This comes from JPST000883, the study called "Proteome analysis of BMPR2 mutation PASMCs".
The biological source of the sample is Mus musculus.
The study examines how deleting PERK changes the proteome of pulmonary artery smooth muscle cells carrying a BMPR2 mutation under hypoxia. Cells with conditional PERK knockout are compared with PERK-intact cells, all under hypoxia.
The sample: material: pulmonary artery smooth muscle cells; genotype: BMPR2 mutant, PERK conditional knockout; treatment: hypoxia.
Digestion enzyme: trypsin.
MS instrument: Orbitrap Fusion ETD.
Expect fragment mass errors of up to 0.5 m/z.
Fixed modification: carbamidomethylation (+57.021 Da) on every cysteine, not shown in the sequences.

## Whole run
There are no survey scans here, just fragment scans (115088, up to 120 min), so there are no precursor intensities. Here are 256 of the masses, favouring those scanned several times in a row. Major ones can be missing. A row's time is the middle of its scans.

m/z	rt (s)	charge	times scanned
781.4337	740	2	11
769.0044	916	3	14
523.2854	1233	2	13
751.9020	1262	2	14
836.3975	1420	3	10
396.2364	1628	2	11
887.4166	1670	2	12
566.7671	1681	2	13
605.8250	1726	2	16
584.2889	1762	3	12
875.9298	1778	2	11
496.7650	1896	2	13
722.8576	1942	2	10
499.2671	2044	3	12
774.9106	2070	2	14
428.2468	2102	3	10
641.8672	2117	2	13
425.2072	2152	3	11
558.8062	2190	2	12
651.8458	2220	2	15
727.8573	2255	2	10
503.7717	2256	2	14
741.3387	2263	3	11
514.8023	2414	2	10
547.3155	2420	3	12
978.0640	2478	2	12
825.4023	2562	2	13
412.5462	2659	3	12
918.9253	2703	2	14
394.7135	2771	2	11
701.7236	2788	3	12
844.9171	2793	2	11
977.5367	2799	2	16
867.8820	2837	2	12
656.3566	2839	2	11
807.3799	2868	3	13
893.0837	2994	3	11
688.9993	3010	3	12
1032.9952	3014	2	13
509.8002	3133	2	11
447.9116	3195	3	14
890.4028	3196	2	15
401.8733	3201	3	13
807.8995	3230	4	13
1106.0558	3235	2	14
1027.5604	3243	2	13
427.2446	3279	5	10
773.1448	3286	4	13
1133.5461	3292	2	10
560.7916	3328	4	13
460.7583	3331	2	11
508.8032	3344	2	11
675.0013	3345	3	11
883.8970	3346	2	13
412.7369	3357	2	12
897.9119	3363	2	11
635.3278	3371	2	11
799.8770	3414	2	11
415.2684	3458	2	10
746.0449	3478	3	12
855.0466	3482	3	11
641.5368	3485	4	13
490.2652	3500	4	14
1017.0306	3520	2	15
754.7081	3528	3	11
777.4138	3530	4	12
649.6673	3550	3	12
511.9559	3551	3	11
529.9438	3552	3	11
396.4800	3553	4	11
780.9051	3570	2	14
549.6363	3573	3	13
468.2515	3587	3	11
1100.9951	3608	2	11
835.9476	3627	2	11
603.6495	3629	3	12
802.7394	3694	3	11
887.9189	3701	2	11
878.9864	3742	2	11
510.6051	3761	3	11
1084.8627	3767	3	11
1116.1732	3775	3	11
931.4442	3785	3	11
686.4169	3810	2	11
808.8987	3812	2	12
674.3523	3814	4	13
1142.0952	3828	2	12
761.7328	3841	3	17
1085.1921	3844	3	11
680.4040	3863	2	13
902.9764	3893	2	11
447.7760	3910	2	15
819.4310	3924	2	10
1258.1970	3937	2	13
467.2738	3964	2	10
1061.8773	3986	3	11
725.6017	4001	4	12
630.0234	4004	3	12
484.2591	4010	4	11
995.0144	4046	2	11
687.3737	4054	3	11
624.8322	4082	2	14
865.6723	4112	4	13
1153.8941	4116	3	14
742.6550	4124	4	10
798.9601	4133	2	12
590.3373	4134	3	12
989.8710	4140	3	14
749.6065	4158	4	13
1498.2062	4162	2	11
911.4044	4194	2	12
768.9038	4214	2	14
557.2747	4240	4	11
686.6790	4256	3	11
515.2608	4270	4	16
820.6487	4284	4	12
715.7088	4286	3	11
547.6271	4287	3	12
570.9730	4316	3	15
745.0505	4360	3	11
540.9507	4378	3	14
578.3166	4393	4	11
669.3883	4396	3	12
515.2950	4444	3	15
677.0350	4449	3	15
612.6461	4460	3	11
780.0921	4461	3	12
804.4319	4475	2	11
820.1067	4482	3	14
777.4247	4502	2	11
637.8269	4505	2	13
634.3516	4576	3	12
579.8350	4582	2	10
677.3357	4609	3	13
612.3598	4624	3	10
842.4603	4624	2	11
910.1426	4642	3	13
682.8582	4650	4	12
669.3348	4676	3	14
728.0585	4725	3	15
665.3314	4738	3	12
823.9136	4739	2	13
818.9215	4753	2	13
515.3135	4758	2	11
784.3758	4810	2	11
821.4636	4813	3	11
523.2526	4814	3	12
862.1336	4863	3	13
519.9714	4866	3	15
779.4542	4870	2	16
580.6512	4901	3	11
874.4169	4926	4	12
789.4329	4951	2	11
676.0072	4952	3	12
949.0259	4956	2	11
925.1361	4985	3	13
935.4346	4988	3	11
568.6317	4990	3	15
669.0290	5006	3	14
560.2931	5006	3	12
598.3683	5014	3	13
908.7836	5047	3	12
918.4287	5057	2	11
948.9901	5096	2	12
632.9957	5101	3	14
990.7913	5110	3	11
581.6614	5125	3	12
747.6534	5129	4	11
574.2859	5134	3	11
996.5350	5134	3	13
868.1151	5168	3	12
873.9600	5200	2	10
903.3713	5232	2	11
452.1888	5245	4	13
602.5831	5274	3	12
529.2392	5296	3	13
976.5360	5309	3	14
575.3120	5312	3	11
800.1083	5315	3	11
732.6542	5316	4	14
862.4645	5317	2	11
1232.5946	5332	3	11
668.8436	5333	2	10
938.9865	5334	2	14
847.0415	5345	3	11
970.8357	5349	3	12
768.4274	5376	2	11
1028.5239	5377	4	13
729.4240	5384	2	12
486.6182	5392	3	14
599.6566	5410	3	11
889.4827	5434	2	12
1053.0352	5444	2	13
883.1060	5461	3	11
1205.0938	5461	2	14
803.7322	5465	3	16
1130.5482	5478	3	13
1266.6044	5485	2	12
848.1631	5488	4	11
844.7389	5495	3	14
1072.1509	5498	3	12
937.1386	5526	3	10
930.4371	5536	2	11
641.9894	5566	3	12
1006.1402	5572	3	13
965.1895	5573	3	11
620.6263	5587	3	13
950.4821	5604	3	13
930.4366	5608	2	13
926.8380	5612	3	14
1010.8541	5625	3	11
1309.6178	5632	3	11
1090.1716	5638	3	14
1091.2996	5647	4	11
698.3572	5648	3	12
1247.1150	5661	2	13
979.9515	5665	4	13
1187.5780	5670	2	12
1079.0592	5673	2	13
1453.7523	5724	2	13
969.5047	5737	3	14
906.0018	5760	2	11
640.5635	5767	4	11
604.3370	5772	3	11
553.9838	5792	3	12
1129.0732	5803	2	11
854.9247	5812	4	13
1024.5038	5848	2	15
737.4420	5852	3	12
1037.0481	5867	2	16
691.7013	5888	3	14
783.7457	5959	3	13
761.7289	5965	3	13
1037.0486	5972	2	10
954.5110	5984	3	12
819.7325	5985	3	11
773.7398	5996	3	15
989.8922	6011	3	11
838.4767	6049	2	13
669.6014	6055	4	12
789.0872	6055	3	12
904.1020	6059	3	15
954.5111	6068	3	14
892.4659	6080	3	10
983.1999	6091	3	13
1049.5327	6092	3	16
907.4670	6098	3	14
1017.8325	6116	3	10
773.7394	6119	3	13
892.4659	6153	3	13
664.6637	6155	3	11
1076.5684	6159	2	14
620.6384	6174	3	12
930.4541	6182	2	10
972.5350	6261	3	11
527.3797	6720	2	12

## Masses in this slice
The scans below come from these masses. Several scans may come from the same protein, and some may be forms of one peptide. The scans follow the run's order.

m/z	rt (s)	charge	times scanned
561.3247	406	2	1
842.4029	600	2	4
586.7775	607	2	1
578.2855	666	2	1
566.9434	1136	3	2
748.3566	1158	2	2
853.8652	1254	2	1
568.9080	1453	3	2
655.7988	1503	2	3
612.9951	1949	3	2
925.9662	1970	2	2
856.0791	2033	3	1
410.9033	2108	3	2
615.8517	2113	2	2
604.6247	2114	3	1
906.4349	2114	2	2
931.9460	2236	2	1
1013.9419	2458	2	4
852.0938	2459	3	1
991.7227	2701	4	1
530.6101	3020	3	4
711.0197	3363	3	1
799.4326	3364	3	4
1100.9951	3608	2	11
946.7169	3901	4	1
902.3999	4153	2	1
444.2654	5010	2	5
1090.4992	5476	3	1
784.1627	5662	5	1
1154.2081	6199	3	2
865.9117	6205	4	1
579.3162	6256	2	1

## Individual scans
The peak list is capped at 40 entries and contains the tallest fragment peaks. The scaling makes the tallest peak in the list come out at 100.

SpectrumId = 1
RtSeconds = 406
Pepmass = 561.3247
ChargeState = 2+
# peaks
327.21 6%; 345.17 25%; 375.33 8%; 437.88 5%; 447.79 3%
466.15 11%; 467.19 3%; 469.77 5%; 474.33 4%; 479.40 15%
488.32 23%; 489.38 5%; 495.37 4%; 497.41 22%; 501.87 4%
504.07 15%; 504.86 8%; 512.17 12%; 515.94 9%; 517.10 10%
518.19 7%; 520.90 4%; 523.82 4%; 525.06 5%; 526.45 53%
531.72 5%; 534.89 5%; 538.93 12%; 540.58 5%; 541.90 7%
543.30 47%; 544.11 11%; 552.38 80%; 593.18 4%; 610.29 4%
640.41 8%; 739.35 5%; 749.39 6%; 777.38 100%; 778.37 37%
Ion assignments: 345.17 y3, 610.29 y5, 739.35 y6, 512.17 b4, 640.41 b5, 777.38 b6, 488.32 b8++, 327.21 y3-H2O, 593.18 y5-NH3, 749.39 a6, 552.38 precursor-H2O++, 778.37 b6 iso1
Possible peptides:
#1 LIREQHPTK | high

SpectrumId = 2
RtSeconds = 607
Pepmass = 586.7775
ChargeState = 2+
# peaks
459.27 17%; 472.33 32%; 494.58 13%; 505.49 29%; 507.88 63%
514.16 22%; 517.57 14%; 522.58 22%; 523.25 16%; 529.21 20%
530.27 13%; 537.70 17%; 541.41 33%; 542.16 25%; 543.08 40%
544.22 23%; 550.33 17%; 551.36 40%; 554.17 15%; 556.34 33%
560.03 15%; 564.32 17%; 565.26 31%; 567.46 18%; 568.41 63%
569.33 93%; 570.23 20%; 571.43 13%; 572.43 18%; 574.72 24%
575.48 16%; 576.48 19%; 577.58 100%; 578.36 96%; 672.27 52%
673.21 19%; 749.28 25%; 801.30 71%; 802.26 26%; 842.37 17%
Ion assignments: 672.27 y5, 801.30 y6, 507.88 y9++, 551.36 y10++, 577.58 precursor-H2O++, 673.21 y5 iso1, 802.26 y6 iso1
Possible peptides:
#1 ASGGVESCHIR | fairly high

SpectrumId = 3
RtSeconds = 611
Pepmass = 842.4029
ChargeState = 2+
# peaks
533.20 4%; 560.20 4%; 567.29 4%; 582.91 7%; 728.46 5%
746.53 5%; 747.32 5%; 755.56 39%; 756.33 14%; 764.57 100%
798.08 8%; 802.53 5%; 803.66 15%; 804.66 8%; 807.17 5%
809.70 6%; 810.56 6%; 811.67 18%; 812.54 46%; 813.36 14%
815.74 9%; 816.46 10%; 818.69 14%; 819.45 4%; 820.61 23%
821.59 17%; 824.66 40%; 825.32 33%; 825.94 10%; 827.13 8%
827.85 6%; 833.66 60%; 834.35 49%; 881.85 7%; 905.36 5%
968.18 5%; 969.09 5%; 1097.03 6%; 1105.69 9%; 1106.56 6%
Ion assignments: 560.20 y5, 803.66 y7, 764.57 y15++, 755.56 b15++ or y15-H2O++, 833.66 precursor-H2O++, 834.35 precursor-NH3++, 804.66 y7 iso1
Possible peptides:
#1 RMFGGSGTSSRPSSNR | fairly high

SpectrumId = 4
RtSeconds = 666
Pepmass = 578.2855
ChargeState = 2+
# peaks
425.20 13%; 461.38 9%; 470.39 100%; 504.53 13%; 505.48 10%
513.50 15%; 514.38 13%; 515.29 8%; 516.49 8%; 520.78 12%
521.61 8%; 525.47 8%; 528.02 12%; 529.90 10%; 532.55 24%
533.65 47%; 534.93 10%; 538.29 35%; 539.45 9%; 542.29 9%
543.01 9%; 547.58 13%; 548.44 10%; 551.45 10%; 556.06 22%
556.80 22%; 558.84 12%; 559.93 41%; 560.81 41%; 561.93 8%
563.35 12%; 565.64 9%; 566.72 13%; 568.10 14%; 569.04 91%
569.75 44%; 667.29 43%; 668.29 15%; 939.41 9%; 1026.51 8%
Ion assignments: 425.20 y3, 538.29 y4, 667.29 y5, 939.41 y8, 470.39 y8++, 528.02 y9++, 569.04 precursor-H2O++, 539.45 y4 iso1, 668.29 y5 iso1
Possible peptides:
#1 TDSGKEISYR | high

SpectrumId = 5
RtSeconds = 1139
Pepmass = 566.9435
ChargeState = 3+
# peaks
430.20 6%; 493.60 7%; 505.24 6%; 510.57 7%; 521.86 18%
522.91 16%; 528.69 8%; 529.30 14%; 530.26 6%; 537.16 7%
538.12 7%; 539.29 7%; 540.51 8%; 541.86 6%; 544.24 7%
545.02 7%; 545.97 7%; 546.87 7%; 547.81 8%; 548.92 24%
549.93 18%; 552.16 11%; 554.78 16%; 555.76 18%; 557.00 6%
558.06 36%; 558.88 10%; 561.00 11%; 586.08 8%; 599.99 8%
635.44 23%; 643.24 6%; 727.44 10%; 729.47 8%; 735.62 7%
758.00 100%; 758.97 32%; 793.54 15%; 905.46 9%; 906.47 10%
Ion assignments: 529.30 y5, 643.24 y7, 521.86 y11++, 599.99 y12++, 635.44 y13++, 729.47 y15++, 758.00 y16++, 793.54 y17++, 430.20 b5, 727.44 b16++, 586.08 b13++ or y6, 561.00 precursor-H2O+++, 530.26 y5 iso1
Possible peptides:
#1 LAGGMARPCAAGGPADAR | high

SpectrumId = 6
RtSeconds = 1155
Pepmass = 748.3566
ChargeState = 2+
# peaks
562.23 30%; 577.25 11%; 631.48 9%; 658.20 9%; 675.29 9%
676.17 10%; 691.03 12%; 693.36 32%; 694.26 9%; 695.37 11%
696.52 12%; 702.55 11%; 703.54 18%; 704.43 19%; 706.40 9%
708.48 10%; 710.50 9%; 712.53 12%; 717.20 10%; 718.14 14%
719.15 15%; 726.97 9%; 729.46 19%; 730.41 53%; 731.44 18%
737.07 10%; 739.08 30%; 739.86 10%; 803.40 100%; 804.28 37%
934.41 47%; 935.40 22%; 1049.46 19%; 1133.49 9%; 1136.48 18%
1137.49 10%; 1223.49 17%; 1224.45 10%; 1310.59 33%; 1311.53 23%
Ion assignments: 577.25 y5, 706.40 y6, 803.40 y7, 934.41 y8, 1049.46 y9, 1136.48 y10, 1223.49 y11, 1310.59 y12, 562.23 b6, 693.36 b7, 1133.49 b11, 675.29 b7-H2O, 676.17 b7-NH3, 739.08 precursor-H2O++, 694.26 b7 iso1, 804.28 y7 iso1, 935.40 y8 iso1, 1137.49 y10 iso1, 1224.45 y11 iso1, 1311.53 y12 iso1
Possible peptides:
#1 GKSSSDMPETITSR | high

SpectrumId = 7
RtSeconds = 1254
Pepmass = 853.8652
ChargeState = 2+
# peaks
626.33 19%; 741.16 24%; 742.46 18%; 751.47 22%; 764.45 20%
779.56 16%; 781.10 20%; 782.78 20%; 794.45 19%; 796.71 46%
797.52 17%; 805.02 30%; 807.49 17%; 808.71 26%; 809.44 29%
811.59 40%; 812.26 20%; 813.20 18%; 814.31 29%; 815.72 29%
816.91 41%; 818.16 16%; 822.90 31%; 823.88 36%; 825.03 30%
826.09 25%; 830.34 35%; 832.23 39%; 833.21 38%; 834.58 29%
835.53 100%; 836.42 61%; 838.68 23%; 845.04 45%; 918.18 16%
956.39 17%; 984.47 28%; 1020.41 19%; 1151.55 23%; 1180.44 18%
Ion assignments: 626.33 y6, 741.16 y7, 812.26 y8, 984.47 y10, 796.71 y15++, 1180.44 b11, 845.04 precursor-H2O++
Possible peptides:
#1 DSCSCLTAADVHSAGR | fairly high

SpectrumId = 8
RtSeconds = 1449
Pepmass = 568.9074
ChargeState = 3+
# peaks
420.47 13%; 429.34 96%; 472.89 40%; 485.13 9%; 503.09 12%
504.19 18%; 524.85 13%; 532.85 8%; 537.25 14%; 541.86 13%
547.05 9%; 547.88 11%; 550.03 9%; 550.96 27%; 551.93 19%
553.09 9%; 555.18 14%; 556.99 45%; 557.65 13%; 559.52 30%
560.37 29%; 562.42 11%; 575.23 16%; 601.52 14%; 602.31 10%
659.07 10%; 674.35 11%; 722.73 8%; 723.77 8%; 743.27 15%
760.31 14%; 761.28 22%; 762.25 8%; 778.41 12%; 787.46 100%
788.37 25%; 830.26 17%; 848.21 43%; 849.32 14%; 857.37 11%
Ion assignments: 504.19 y4, 575.23 y5, 760.31 y7, 857.37 y8, 429.34 y8++, 472.89 y9++, 537.25 y10++, 723.77 y13++, 503.09 b4, 761.28 b6, 848.21 b7, 722.73 b13++, 787.46 b14++, 485.13 b4-H2O, 830.26 b7-H2O, 556.99 b10-H2O++, 743.27 y7-NH3 or b6-H2O, 762.25 b6 iso1, 849.32 b7 iso1
Possible peptides:
#1 EEDEEESPGQAKDEL | high

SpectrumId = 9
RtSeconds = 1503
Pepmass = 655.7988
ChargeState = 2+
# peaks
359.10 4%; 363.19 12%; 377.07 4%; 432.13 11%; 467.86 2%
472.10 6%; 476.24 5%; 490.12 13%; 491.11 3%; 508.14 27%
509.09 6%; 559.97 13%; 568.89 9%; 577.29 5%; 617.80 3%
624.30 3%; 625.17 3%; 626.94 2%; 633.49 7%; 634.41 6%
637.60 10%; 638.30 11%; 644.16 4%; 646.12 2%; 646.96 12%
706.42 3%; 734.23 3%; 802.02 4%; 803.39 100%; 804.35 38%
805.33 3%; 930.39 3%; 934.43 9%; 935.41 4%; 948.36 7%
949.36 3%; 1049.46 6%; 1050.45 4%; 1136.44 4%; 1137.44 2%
Relative to scan 6, this peptide measures about 185.12 Da lighter. The peaks in common include scan 6's y5, y6, y7 and y8. Shifted by that mass: scan 6's b6 to 377.07 (b4 here), b7 to 508.14 (b5 here), b11 to 948.36 (b9 here).
Ion assignments: 363.19 y3, 476.24 y4, 577.29 y5, 706.42 y6, 803.39 y7, 934.43 y8, 467.86 y8++, 568.89 y10++, 377.07 b4, 508.14 b5, 734.23 b7, 948.36 b9, 559.97 y10-H2O++, 359.10 b4-H2O, 490.12 b5-H2O, 930.39 b9-H2O, 646.96 precursor-H2O++, 509.09 b5 iso1, 804.35 y7 iso1, 935.41 y8 iso1, 949.36 b9 iso1
Possible peptides:
#1 SSSDMPETITSR | high

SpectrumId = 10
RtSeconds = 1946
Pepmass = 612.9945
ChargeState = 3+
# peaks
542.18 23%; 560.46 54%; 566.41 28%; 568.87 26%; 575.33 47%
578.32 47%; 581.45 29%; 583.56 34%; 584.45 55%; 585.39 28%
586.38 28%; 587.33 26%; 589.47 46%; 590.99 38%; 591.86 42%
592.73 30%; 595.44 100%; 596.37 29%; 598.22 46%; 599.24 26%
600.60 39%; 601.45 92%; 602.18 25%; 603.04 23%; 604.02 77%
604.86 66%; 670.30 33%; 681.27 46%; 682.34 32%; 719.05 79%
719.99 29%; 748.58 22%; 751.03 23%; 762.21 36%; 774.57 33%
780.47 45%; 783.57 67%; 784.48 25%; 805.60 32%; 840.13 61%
Ion assignments: 566.41 y4, 681.27 y5, 780.47 y6, 719.05 y12++, 783.57 y13++, 840.13 y14++
Possible peptides:
#1 ASLESAKQELVDYKQK | fairly high

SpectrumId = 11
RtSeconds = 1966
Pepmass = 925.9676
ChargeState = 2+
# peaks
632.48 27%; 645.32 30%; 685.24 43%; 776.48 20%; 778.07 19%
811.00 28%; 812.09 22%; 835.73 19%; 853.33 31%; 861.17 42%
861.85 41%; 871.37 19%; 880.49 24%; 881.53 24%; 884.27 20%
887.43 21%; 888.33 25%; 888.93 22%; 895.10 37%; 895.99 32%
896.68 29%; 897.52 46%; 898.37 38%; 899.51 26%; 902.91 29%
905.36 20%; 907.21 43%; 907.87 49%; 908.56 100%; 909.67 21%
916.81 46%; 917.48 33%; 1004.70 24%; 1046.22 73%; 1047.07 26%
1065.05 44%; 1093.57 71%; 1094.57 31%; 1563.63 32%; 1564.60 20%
Ion assignments: 897.52 y8, 1093.57 y10, 811.00 y15++, 1563.63 b15, 880.49 y8-NH3, 632.48 y12++ or b12++, 645.32 y6 or b6, 916.81 precursor-H2O++, 1094.57 y10 iso1, 1564.60 b15 iso1
Possible peptides:
#1 ETLEDGLPVHDGKGDIR | fairly high

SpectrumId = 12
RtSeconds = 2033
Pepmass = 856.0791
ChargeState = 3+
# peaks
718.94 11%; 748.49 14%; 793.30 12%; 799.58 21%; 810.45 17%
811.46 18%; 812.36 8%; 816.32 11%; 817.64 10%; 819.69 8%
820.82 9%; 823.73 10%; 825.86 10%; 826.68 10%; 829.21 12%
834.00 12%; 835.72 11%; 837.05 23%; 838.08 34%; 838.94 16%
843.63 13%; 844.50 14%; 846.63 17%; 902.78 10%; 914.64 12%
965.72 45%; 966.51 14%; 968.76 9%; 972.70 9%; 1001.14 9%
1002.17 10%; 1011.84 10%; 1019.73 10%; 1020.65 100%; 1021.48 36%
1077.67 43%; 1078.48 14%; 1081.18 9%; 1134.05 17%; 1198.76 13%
Ion assignments: 914.64 y15++, 1020.65 y17++, 1077.67 y18++, 1134.05 y19++, 1198.76 y20++
Possible peptides:
#1 VAELNPDENCIRTDSGKEISYR | fairly high

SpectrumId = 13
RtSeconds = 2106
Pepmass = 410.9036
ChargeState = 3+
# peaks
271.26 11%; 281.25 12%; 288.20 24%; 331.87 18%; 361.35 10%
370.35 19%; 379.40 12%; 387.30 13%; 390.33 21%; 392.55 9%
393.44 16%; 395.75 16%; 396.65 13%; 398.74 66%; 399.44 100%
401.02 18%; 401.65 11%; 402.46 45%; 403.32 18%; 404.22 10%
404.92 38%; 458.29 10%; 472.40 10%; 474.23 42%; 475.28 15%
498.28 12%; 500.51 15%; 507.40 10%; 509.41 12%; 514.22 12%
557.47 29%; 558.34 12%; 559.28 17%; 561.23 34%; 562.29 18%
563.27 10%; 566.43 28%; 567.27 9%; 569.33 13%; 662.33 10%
Ion assignments: 288.20 y2, 474.23 y3, 561.23 y4, 662.33 y5, 331.87 y5++, 509.41 y9++, 566.43 y10++, 498.28 b5, 569.33 b6, 379.40 b8++, 472.40 b9++, 404.92 precursor-H2O+++, 475.28 y3 iso1
Possible peptides:
#1 VNKGVATSWLR | high

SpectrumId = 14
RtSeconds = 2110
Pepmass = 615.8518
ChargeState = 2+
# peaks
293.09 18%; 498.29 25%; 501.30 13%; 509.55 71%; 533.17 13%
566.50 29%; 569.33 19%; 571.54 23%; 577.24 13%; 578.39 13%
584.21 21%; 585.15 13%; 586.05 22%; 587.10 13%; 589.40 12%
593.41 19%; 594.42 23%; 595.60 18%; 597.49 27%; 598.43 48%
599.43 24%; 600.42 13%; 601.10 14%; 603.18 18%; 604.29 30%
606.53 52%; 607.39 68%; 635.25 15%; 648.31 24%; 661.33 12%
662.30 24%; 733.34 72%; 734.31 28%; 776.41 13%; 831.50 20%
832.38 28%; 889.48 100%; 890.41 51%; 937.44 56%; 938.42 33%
Same neutral mass as scan 13, at another charge and at about the same time. The peaks in common include that scan's b5, b6, y5, y9++ and y10++.
Ion assignments: 662.30 y5, 733.34 y6, 832.38 y7, 889.48 y8, 509.55 y9++, 566.50 y10++, 498.29 b5, 569.33 b6, 606.53 precursor-H2O++, 734.31 y6 iso1, 890.41 y8 iso1
Possible peptides:
#1 VNKGVATSWLR | high

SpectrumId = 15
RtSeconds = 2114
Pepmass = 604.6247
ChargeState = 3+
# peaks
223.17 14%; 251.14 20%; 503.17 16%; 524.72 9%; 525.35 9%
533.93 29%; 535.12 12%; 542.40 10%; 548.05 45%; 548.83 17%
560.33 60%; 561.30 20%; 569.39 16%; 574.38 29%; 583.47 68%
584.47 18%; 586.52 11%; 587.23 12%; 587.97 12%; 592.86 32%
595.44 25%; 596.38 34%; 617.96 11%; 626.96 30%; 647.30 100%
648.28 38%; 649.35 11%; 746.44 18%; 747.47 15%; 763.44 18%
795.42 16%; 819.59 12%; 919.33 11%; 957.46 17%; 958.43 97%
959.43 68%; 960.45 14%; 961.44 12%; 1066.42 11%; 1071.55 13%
Ion assignments: 503.17 y4, 560.33 y5, 647.30 y6, 746.44 y7, 919.33 b8, 1066.42 b9, 533.93 b9++, 583.47 b10++, 626.96 b11++, 819.59 b15++, 524.72 b9-H2O++, 574.38 b10-H2O++, 617.96 b11-H2O++, 561.30 y5 iso1, 648.28 y6 iso1
Possible peptides:
#1 EDVKSCAEFVSGSQLR | fairly high

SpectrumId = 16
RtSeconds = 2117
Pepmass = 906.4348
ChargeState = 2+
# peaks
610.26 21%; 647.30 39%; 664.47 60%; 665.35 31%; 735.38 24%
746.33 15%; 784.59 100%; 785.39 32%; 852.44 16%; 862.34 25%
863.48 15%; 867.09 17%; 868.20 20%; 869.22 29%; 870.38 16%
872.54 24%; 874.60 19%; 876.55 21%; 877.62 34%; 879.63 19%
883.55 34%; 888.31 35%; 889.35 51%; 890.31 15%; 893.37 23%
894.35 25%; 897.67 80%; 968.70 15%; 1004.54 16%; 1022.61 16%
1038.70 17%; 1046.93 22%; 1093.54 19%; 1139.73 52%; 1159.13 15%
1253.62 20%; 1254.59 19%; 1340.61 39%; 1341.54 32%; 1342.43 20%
Ion assignments: 647.30 y6, 746.33 y7, 893.37 y8, 1022.61 y9, 1093.54 y10, 1253.62 y11, 1340.61 y12, 784.59 y14++, 1004.54 y9-H2O, 897.67 precursor-H2O++, 1254.59 y11 iso1, 1341.54 y12 iso1
Possible peptides:
#1 EDVKSCAEFVSGSQLR | high

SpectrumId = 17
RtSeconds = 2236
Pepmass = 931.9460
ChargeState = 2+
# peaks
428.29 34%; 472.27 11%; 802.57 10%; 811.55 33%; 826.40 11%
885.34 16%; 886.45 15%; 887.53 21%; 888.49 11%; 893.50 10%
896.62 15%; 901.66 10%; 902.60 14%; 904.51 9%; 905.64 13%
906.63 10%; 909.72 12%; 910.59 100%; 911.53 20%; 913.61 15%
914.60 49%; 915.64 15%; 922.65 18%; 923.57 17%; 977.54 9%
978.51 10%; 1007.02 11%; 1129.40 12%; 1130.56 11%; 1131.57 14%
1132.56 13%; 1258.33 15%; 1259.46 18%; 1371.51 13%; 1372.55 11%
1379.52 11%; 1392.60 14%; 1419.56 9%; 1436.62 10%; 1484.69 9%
Ion assignments: 885.34 y7, 1129.40 y9, 1258.33 y10, 1371.51 y11, 1484.69 y12, 811.55 y13++, 978.51 b8, 1130.56 y9 iso1, 1372.55 y11 iso1
Possible peptides:
#1 IKHLLEEDGGSYWCR | fairly high

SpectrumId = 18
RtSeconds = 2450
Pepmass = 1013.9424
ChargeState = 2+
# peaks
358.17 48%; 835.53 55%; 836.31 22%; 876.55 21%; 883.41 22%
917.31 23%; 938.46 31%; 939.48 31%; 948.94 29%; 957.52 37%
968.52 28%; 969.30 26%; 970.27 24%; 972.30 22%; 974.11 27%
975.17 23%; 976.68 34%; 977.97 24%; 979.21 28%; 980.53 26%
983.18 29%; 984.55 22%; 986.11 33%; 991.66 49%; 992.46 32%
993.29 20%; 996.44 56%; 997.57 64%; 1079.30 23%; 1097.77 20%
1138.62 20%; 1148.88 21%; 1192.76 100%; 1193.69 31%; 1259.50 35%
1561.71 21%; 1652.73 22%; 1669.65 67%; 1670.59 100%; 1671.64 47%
Ion assignments: 358.17 y3, 1259.50 y11, 1670.59 y14, 938.46 b8, 1669.65 b14, 835.53 b14++ or y14++, 1652.73 y14-H2O or b14-NH3, 1671.64 y14 iso1
Possible peptides:
#1 NNKNHCGIASYCSYPEI | fairly high

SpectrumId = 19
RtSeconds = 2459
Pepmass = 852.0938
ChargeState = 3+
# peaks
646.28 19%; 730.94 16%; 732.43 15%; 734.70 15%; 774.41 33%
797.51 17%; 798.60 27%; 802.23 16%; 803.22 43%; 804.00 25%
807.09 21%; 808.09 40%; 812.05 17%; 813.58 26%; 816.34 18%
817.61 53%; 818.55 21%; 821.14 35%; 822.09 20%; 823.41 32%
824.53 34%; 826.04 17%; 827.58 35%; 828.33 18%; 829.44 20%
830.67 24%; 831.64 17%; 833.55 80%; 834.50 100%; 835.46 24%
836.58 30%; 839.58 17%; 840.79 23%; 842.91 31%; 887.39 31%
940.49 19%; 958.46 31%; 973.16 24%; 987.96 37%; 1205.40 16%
Ion assignments: 646.28 y5, 774.41 y6, 887.39 y7, 958.46 y8, 734.70 b13++, 834.50 b15++, 940.49 y8-H2O
Possible peptides:
#1 IMQDHKEGSSLQNQALQTLQER | fairly high

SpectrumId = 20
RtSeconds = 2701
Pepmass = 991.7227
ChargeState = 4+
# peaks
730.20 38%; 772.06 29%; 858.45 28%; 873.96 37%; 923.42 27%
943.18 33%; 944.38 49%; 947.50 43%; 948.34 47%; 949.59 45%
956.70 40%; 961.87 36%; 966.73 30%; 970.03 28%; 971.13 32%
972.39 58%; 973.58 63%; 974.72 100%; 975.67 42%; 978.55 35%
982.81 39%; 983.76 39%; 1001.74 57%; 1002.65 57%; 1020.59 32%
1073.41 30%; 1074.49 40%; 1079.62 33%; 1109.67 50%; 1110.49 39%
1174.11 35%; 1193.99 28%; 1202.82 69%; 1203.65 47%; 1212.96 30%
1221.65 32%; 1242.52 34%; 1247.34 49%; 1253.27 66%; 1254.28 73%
Ion assignments: 858.45 y7, 972.39 y8, 1073.41 y9, 1109.67 y19++, 1174.11 y20++, 1202.82 y21++, 1253.27 y22++, 772.06 b15-H2O++
Possible peptides:
#1 IISANGCKVDNSSLTGESEPQTRSPDFTNENPLETR | fairly high

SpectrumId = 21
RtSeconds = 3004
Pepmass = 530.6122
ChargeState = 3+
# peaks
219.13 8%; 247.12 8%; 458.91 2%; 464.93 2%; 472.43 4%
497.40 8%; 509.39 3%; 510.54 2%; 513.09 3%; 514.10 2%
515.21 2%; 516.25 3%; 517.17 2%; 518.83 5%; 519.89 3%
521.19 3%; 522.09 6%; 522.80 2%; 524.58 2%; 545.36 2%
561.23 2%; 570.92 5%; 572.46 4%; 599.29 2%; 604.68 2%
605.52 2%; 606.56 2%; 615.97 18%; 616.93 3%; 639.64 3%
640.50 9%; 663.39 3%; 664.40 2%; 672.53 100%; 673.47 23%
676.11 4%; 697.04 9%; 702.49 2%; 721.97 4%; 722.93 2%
Ion assignments: 561.23 y5, 572.46 y10++, 615.97 y11++, 672.53 y12++, 721.97 y13++, 247.12 b2, 516.25 b5-H2O, 219.13 a2
Possible peptides:
#1 FVLSSGKFYGDLEK | fairly high

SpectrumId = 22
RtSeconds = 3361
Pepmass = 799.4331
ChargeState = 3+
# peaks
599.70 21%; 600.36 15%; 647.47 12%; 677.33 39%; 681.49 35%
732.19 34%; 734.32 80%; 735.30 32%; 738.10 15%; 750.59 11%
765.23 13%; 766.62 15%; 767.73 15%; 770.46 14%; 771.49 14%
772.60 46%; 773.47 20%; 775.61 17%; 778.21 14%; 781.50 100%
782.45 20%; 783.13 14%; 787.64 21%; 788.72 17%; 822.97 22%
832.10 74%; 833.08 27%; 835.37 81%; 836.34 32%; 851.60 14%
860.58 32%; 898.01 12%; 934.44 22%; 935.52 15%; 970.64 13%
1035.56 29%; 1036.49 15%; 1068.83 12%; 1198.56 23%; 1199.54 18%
Ion assignments: none
Possible peptides: unassigned

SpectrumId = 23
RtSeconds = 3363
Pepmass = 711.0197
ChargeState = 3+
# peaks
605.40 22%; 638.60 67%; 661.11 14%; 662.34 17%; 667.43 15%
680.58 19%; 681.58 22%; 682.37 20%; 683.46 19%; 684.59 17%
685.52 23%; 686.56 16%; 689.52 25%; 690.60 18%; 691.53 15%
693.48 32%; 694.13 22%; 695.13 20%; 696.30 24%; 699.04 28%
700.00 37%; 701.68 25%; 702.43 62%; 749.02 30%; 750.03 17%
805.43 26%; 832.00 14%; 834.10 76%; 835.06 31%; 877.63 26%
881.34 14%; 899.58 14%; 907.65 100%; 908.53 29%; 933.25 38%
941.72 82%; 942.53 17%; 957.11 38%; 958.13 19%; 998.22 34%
Ion assignments: 667.43 y6, 933.25 y8, 749.02 y13++, 805.43 y14++, 834.10 y15++, 907.65 y16++, 957.11 y17++, 638.60 y17+++
Possible peptides:
#1 FAVFGLGNKTYEHFNAMGK | fairly high

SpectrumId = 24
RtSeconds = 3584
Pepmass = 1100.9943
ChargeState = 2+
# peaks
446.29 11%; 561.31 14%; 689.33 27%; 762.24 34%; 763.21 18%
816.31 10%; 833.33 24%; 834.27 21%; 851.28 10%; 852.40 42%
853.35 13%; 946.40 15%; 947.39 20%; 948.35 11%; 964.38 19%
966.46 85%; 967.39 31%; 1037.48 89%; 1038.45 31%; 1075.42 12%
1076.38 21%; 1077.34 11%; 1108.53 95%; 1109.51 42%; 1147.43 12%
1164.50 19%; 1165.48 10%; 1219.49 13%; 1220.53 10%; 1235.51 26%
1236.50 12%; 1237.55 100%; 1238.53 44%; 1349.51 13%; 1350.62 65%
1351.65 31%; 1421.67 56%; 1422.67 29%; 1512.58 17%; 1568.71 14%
Ion assignments: 446.29 y4, 561.31 y5, 689.33 y6, 852.40 y7, 966.46 y8, 1037.48 y9, 1108.53 y10, 1237.55 y11, 1350.62 y12, 1421.67 y13, 1568.71 y14, 851.28 b7, 964.38 b8, 1164.50 b10, 1235.51 b11, 1349.51 b12, 1512.58 b13, 1219.49 y11-H2O, 762.24 b6-H2O, 833.33 b7-H2O, 946.40 b8-H2O, 947.39 b8-NH3, 1075.42 b9-H2O, 1076.38 b9-NH3, 1147.43 b10-NH3, 853.35 y7 iso1, 948.35 b8-NH3 iso1, 967.39 y8 iso1, 1038.45 y9 iso1, 1077.34 b9-NH3 iso1, 1109.51 y10 iso1, 1165.48 b10 iso1, 1236.50 b11 iso1, 1238.53 y11 iso1, 1351.65 y12 iso1, 1422.67 y13 iso1
Possible peptides:
#1 EMEENFALEAANYQDTIGR | high

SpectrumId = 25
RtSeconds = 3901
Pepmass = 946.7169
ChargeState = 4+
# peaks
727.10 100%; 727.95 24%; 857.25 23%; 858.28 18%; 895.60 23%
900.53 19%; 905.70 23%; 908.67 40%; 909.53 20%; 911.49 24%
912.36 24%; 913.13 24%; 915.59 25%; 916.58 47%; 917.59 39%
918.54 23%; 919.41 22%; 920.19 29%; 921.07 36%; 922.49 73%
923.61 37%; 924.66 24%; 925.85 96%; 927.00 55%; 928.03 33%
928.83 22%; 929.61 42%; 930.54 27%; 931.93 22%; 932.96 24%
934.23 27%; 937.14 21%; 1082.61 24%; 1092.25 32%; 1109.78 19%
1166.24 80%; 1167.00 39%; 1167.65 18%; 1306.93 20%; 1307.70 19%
Ion assignments: 916.58 y8, 727.10 y14++, 1166.24 b22++, 1306.93 b25++
Possible peptides:
#1 AKQVMSVVQDEESGLPFEAGVEPPSPASPDSVTELR at M+1 | low

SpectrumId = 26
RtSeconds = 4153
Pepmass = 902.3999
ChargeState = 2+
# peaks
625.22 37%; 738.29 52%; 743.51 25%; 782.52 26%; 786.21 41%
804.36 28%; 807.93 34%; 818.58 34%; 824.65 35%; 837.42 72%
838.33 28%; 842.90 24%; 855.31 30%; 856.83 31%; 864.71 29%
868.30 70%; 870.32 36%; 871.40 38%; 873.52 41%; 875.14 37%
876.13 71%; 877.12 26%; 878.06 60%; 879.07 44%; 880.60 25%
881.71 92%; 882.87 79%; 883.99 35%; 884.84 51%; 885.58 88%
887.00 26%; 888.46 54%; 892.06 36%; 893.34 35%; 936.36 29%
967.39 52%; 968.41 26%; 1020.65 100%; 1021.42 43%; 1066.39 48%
Ion assignments: 782.52 y6, 936.36 y8, 868.30 b8, 893.34 precursor-H2O++
Possible peptides:
#1 M[Oxidation]RSYGVSAPGSLSCCR | low

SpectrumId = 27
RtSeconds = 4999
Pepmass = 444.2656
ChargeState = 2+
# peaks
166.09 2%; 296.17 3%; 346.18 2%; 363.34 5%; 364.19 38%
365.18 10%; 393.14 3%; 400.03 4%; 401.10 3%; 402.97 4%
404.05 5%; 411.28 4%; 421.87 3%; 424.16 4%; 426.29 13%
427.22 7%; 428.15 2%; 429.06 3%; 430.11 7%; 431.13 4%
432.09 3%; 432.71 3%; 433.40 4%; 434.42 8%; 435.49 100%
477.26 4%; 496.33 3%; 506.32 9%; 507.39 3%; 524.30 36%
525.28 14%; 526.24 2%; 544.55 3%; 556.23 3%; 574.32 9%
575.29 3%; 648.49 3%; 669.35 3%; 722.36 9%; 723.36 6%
Ion assignments: 166.09 y1, 364.19 y3, 477.26 y4, 574.32 y5, 411.28 b4, 524.30 b5, 722.36 b7, 346.18 y3-H2O, 556.23 y5-H2O, 669.35 y6-H2O, 296.17 b3-H2O, 393.14 b4-H2O, 506.32 b5-H2O, 496.33 a5, 435.49 precursor-H2O++, 365.18 y3 iso1, 507.39 b5-H2O iso1, 525.28 b5 iso1, 575.29 y5 iso1
Possible peptides:
#1 ISLPLPTF | high

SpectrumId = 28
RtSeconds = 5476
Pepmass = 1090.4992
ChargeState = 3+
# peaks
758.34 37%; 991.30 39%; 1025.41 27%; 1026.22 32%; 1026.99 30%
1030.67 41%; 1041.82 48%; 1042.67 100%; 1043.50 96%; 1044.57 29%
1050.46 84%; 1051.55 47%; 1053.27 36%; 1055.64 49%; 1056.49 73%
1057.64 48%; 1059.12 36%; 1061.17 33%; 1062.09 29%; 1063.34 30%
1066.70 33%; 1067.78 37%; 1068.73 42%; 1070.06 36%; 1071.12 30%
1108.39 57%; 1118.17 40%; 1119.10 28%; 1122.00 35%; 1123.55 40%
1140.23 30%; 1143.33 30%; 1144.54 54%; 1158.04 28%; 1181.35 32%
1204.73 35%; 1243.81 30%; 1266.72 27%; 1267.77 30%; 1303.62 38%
Ion assignments: 991.30 y9, 1267.77 y11, 1066.70 b19++, 1140.23 b20++
Possible peptides:
#1 SGTIFDNFLITN[Deamidated]DEAYAEEFGNETWGVTK | very low
#2 SGTIFDN[Deamidated]FLITNDEAYAEEFGNETWGVTK | very low

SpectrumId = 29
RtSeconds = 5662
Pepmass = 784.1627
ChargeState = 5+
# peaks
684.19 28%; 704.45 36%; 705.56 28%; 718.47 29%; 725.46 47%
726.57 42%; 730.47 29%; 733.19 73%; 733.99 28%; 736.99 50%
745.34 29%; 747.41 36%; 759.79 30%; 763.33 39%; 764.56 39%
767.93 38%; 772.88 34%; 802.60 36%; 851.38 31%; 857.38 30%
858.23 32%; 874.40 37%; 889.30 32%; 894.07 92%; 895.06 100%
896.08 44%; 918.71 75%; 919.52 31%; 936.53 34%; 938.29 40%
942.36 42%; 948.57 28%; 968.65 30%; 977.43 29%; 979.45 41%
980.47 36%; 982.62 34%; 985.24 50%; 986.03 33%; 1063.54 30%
Ion assignments: 763.33 y6, 851.38 b7, 745.34 y6-H2O
Possible peptides:
#1 EMEENFALEAANYQDTIGRLQDEIQNMKEEMAR | fairly high

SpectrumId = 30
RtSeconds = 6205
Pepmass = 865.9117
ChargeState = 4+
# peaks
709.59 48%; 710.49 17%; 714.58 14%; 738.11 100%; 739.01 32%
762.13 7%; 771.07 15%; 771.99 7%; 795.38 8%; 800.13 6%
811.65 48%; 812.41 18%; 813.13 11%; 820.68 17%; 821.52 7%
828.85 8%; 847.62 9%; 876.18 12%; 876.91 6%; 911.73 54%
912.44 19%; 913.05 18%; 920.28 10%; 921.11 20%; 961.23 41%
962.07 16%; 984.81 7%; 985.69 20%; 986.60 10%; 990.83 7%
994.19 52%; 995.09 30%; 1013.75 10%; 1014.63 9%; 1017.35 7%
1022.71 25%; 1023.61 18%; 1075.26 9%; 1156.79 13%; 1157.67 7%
Ion assignments: 709.59 y12++, 738.11 y13++, 876.18 y15++, 911.73 y16++, 961.23 y17++, 1075.26 y19++, 1156.79 y20++, 714.58 b12++, 771.07 b13++, 994.19 b17++, 1022.71 b18++, 820.68 b14++ or y21+++
Possible peptides:
#1 NMAKDVQNTFYDIVAEFGPMEHTQAVDYVK | fairly high

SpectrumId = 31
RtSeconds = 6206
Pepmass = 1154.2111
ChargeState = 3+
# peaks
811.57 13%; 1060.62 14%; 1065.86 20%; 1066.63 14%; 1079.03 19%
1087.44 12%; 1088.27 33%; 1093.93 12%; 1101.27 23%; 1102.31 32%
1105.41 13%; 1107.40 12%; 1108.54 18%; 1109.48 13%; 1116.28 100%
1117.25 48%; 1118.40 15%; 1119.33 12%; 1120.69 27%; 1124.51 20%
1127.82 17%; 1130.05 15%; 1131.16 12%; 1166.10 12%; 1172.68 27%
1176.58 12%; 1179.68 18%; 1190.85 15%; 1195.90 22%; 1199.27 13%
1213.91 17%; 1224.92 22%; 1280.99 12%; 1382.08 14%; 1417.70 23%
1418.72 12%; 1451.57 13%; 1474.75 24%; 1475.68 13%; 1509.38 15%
Ion assignments: 1060.62 y9, 1417.70 y12, 1474.75 y13, 1280.99 y22++, 1451.57 y25++, 1116.28 y29+++, 1172.68 y10-NH3, 811.57 y14++ or b14-H2O++, 1418.72 y12 iso1, 1475.68 y13 iso1
Possible peptides:
#1 NMAKDVQNTFYDIVAEFGPMEHTQAVDYVK | low

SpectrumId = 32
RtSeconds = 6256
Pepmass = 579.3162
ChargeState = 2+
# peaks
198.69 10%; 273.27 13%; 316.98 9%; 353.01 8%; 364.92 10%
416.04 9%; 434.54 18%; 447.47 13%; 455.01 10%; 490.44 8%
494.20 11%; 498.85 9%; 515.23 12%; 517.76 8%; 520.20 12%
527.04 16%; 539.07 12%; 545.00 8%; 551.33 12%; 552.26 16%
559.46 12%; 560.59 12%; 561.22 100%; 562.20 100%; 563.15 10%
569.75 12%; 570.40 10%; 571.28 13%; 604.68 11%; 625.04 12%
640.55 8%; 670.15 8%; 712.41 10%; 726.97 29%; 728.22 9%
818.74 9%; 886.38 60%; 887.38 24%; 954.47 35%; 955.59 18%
Ion assignments: 447.47 y4, 560.59 y5, 570.40 precursor-H2O++
Possible peptides:
#1 GGRRGGGLQGSR | fairly high

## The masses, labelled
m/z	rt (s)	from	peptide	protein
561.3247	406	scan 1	LIREQHPTK	Map1lc3b
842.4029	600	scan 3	RMFGGSGTSSRPSSNR	Vim
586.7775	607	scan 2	ASGGVESCHIR	Ptx3
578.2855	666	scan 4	TDSGKEISYR	Sqor
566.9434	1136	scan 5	LAGGMARPCAAGGPADAR	Ptx3
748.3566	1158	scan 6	GKSSSDMPETITSR	Hm13
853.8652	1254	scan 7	DSCSCLTAADVHSAGR	Axl
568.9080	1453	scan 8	EEDEEESPGQAKDEL	Calr
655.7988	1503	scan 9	SSSDMPETITSR	Hm13
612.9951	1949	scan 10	ASLESAKQELVDYKQK	Golga5
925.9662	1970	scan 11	ETLEDGLPVHDGKGDIR	Hmox2
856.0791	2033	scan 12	VAELNPDENCIRTDSGKEISYR	Sqor
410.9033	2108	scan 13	VNKGVATSWLR	Por
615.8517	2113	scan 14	VNKGVATSWLR	Por
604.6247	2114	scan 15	EDVKSCAEFVSGSQLR	Atp5pd
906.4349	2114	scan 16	EDVKSCAEFVSGSQLR	Atp5pd
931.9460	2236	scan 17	IKHLLEEDGGSYWCR	Emb
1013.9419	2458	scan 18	NNKNHCGIASYCSYPEI	Ctss
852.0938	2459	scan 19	IMQDHKEGSSLQNQALQTLQER	Golga5
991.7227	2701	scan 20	IISANGCKVDNSSLTGESEPQTRSPDFTNENPLETR	Atp1a1
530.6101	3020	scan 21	FVLSSGKFYGDLEK	Calr
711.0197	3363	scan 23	FAVFGLGNKTYEHFNAMGK	Por
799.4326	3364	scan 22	unlabelled	-
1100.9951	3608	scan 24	EMEENFALEAANYQDTIGR	Vim
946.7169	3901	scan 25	AKQVMSVVQDEESGLPFEAGVEPPSPASPDSVTELR at M+1 (uncertain)	Niban2, if the peptide is right
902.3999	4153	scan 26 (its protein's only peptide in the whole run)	M[Oxidation]RSYGVSAPGSLSCCR (uncertain)	Ap5z1, if the peptide is right (rests on one peptide)
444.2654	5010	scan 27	ISLPLPTF	Vim
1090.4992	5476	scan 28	SGTIFDNFLITN[Deamidated]DEAYAEEFGNETWGVTK (only a guess)	Calr, if the peptide is right
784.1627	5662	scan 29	EMEENFALEAANYQDTIGRLQDEIQNMKEEMAR	Vim
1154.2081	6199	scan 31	NMAKDVQNTFYDIVAEFGPMEHTQAVDYVK (uncertain)	Por, if the peptide is right
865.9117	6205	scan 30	NMAKDVQNTFYDIVAEFGPMEHTQAVDYVK	Por
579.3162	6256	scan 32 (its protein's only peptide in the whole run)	GGRRGGGLQGSR	Magix (rests on one peptide)

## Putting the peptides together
- Scans 2 and 5: 2 peptides of Pentraxin-related protein PTX3 (Ptx3, P48759). These scans cover residues 95-112 and 350-360 of its 381 residues.
- Scans 3, 24, 27 and 29: 4 peptides of Vimentin (Vim, P20152). These scans cover residues 13-28, 346-378 and 411-418 of its 466 residues.
- Scans 4 and 12: 2 peptides of Sulfide:quinone oxidoreductase, mitochondrial (Sqor, Q9R112). These scans cover residues 118-139 of its 450 residues.
- Scans 6 and 9: 2 peptides of Signal peptide peptidase (Hm13, Q9D8V0). These scans cover residues 60-73 of its 378 residues.
- Scans 8 and 21: 2 peptides of Calreticulin (Calr, P14211). These scans cover residues 49-62 and 402-416 of its 416 residues. Scan 28 may belong here too.
- Scans 10 and 19: 2 peptides of Golgin subfamily A member 5 (Golga5, Q9QYE6). These scans cover residues 330-351 and 417-432 of its 729 residues.
- Scans 13, 14, 23 and 30: 3 peptides of NADPH--cytochrome P450 reductase (Por, P37040). These scans cover residues 168-186, 485-495 and 635-664 of its 678 residues. Scan 31 may belong here too.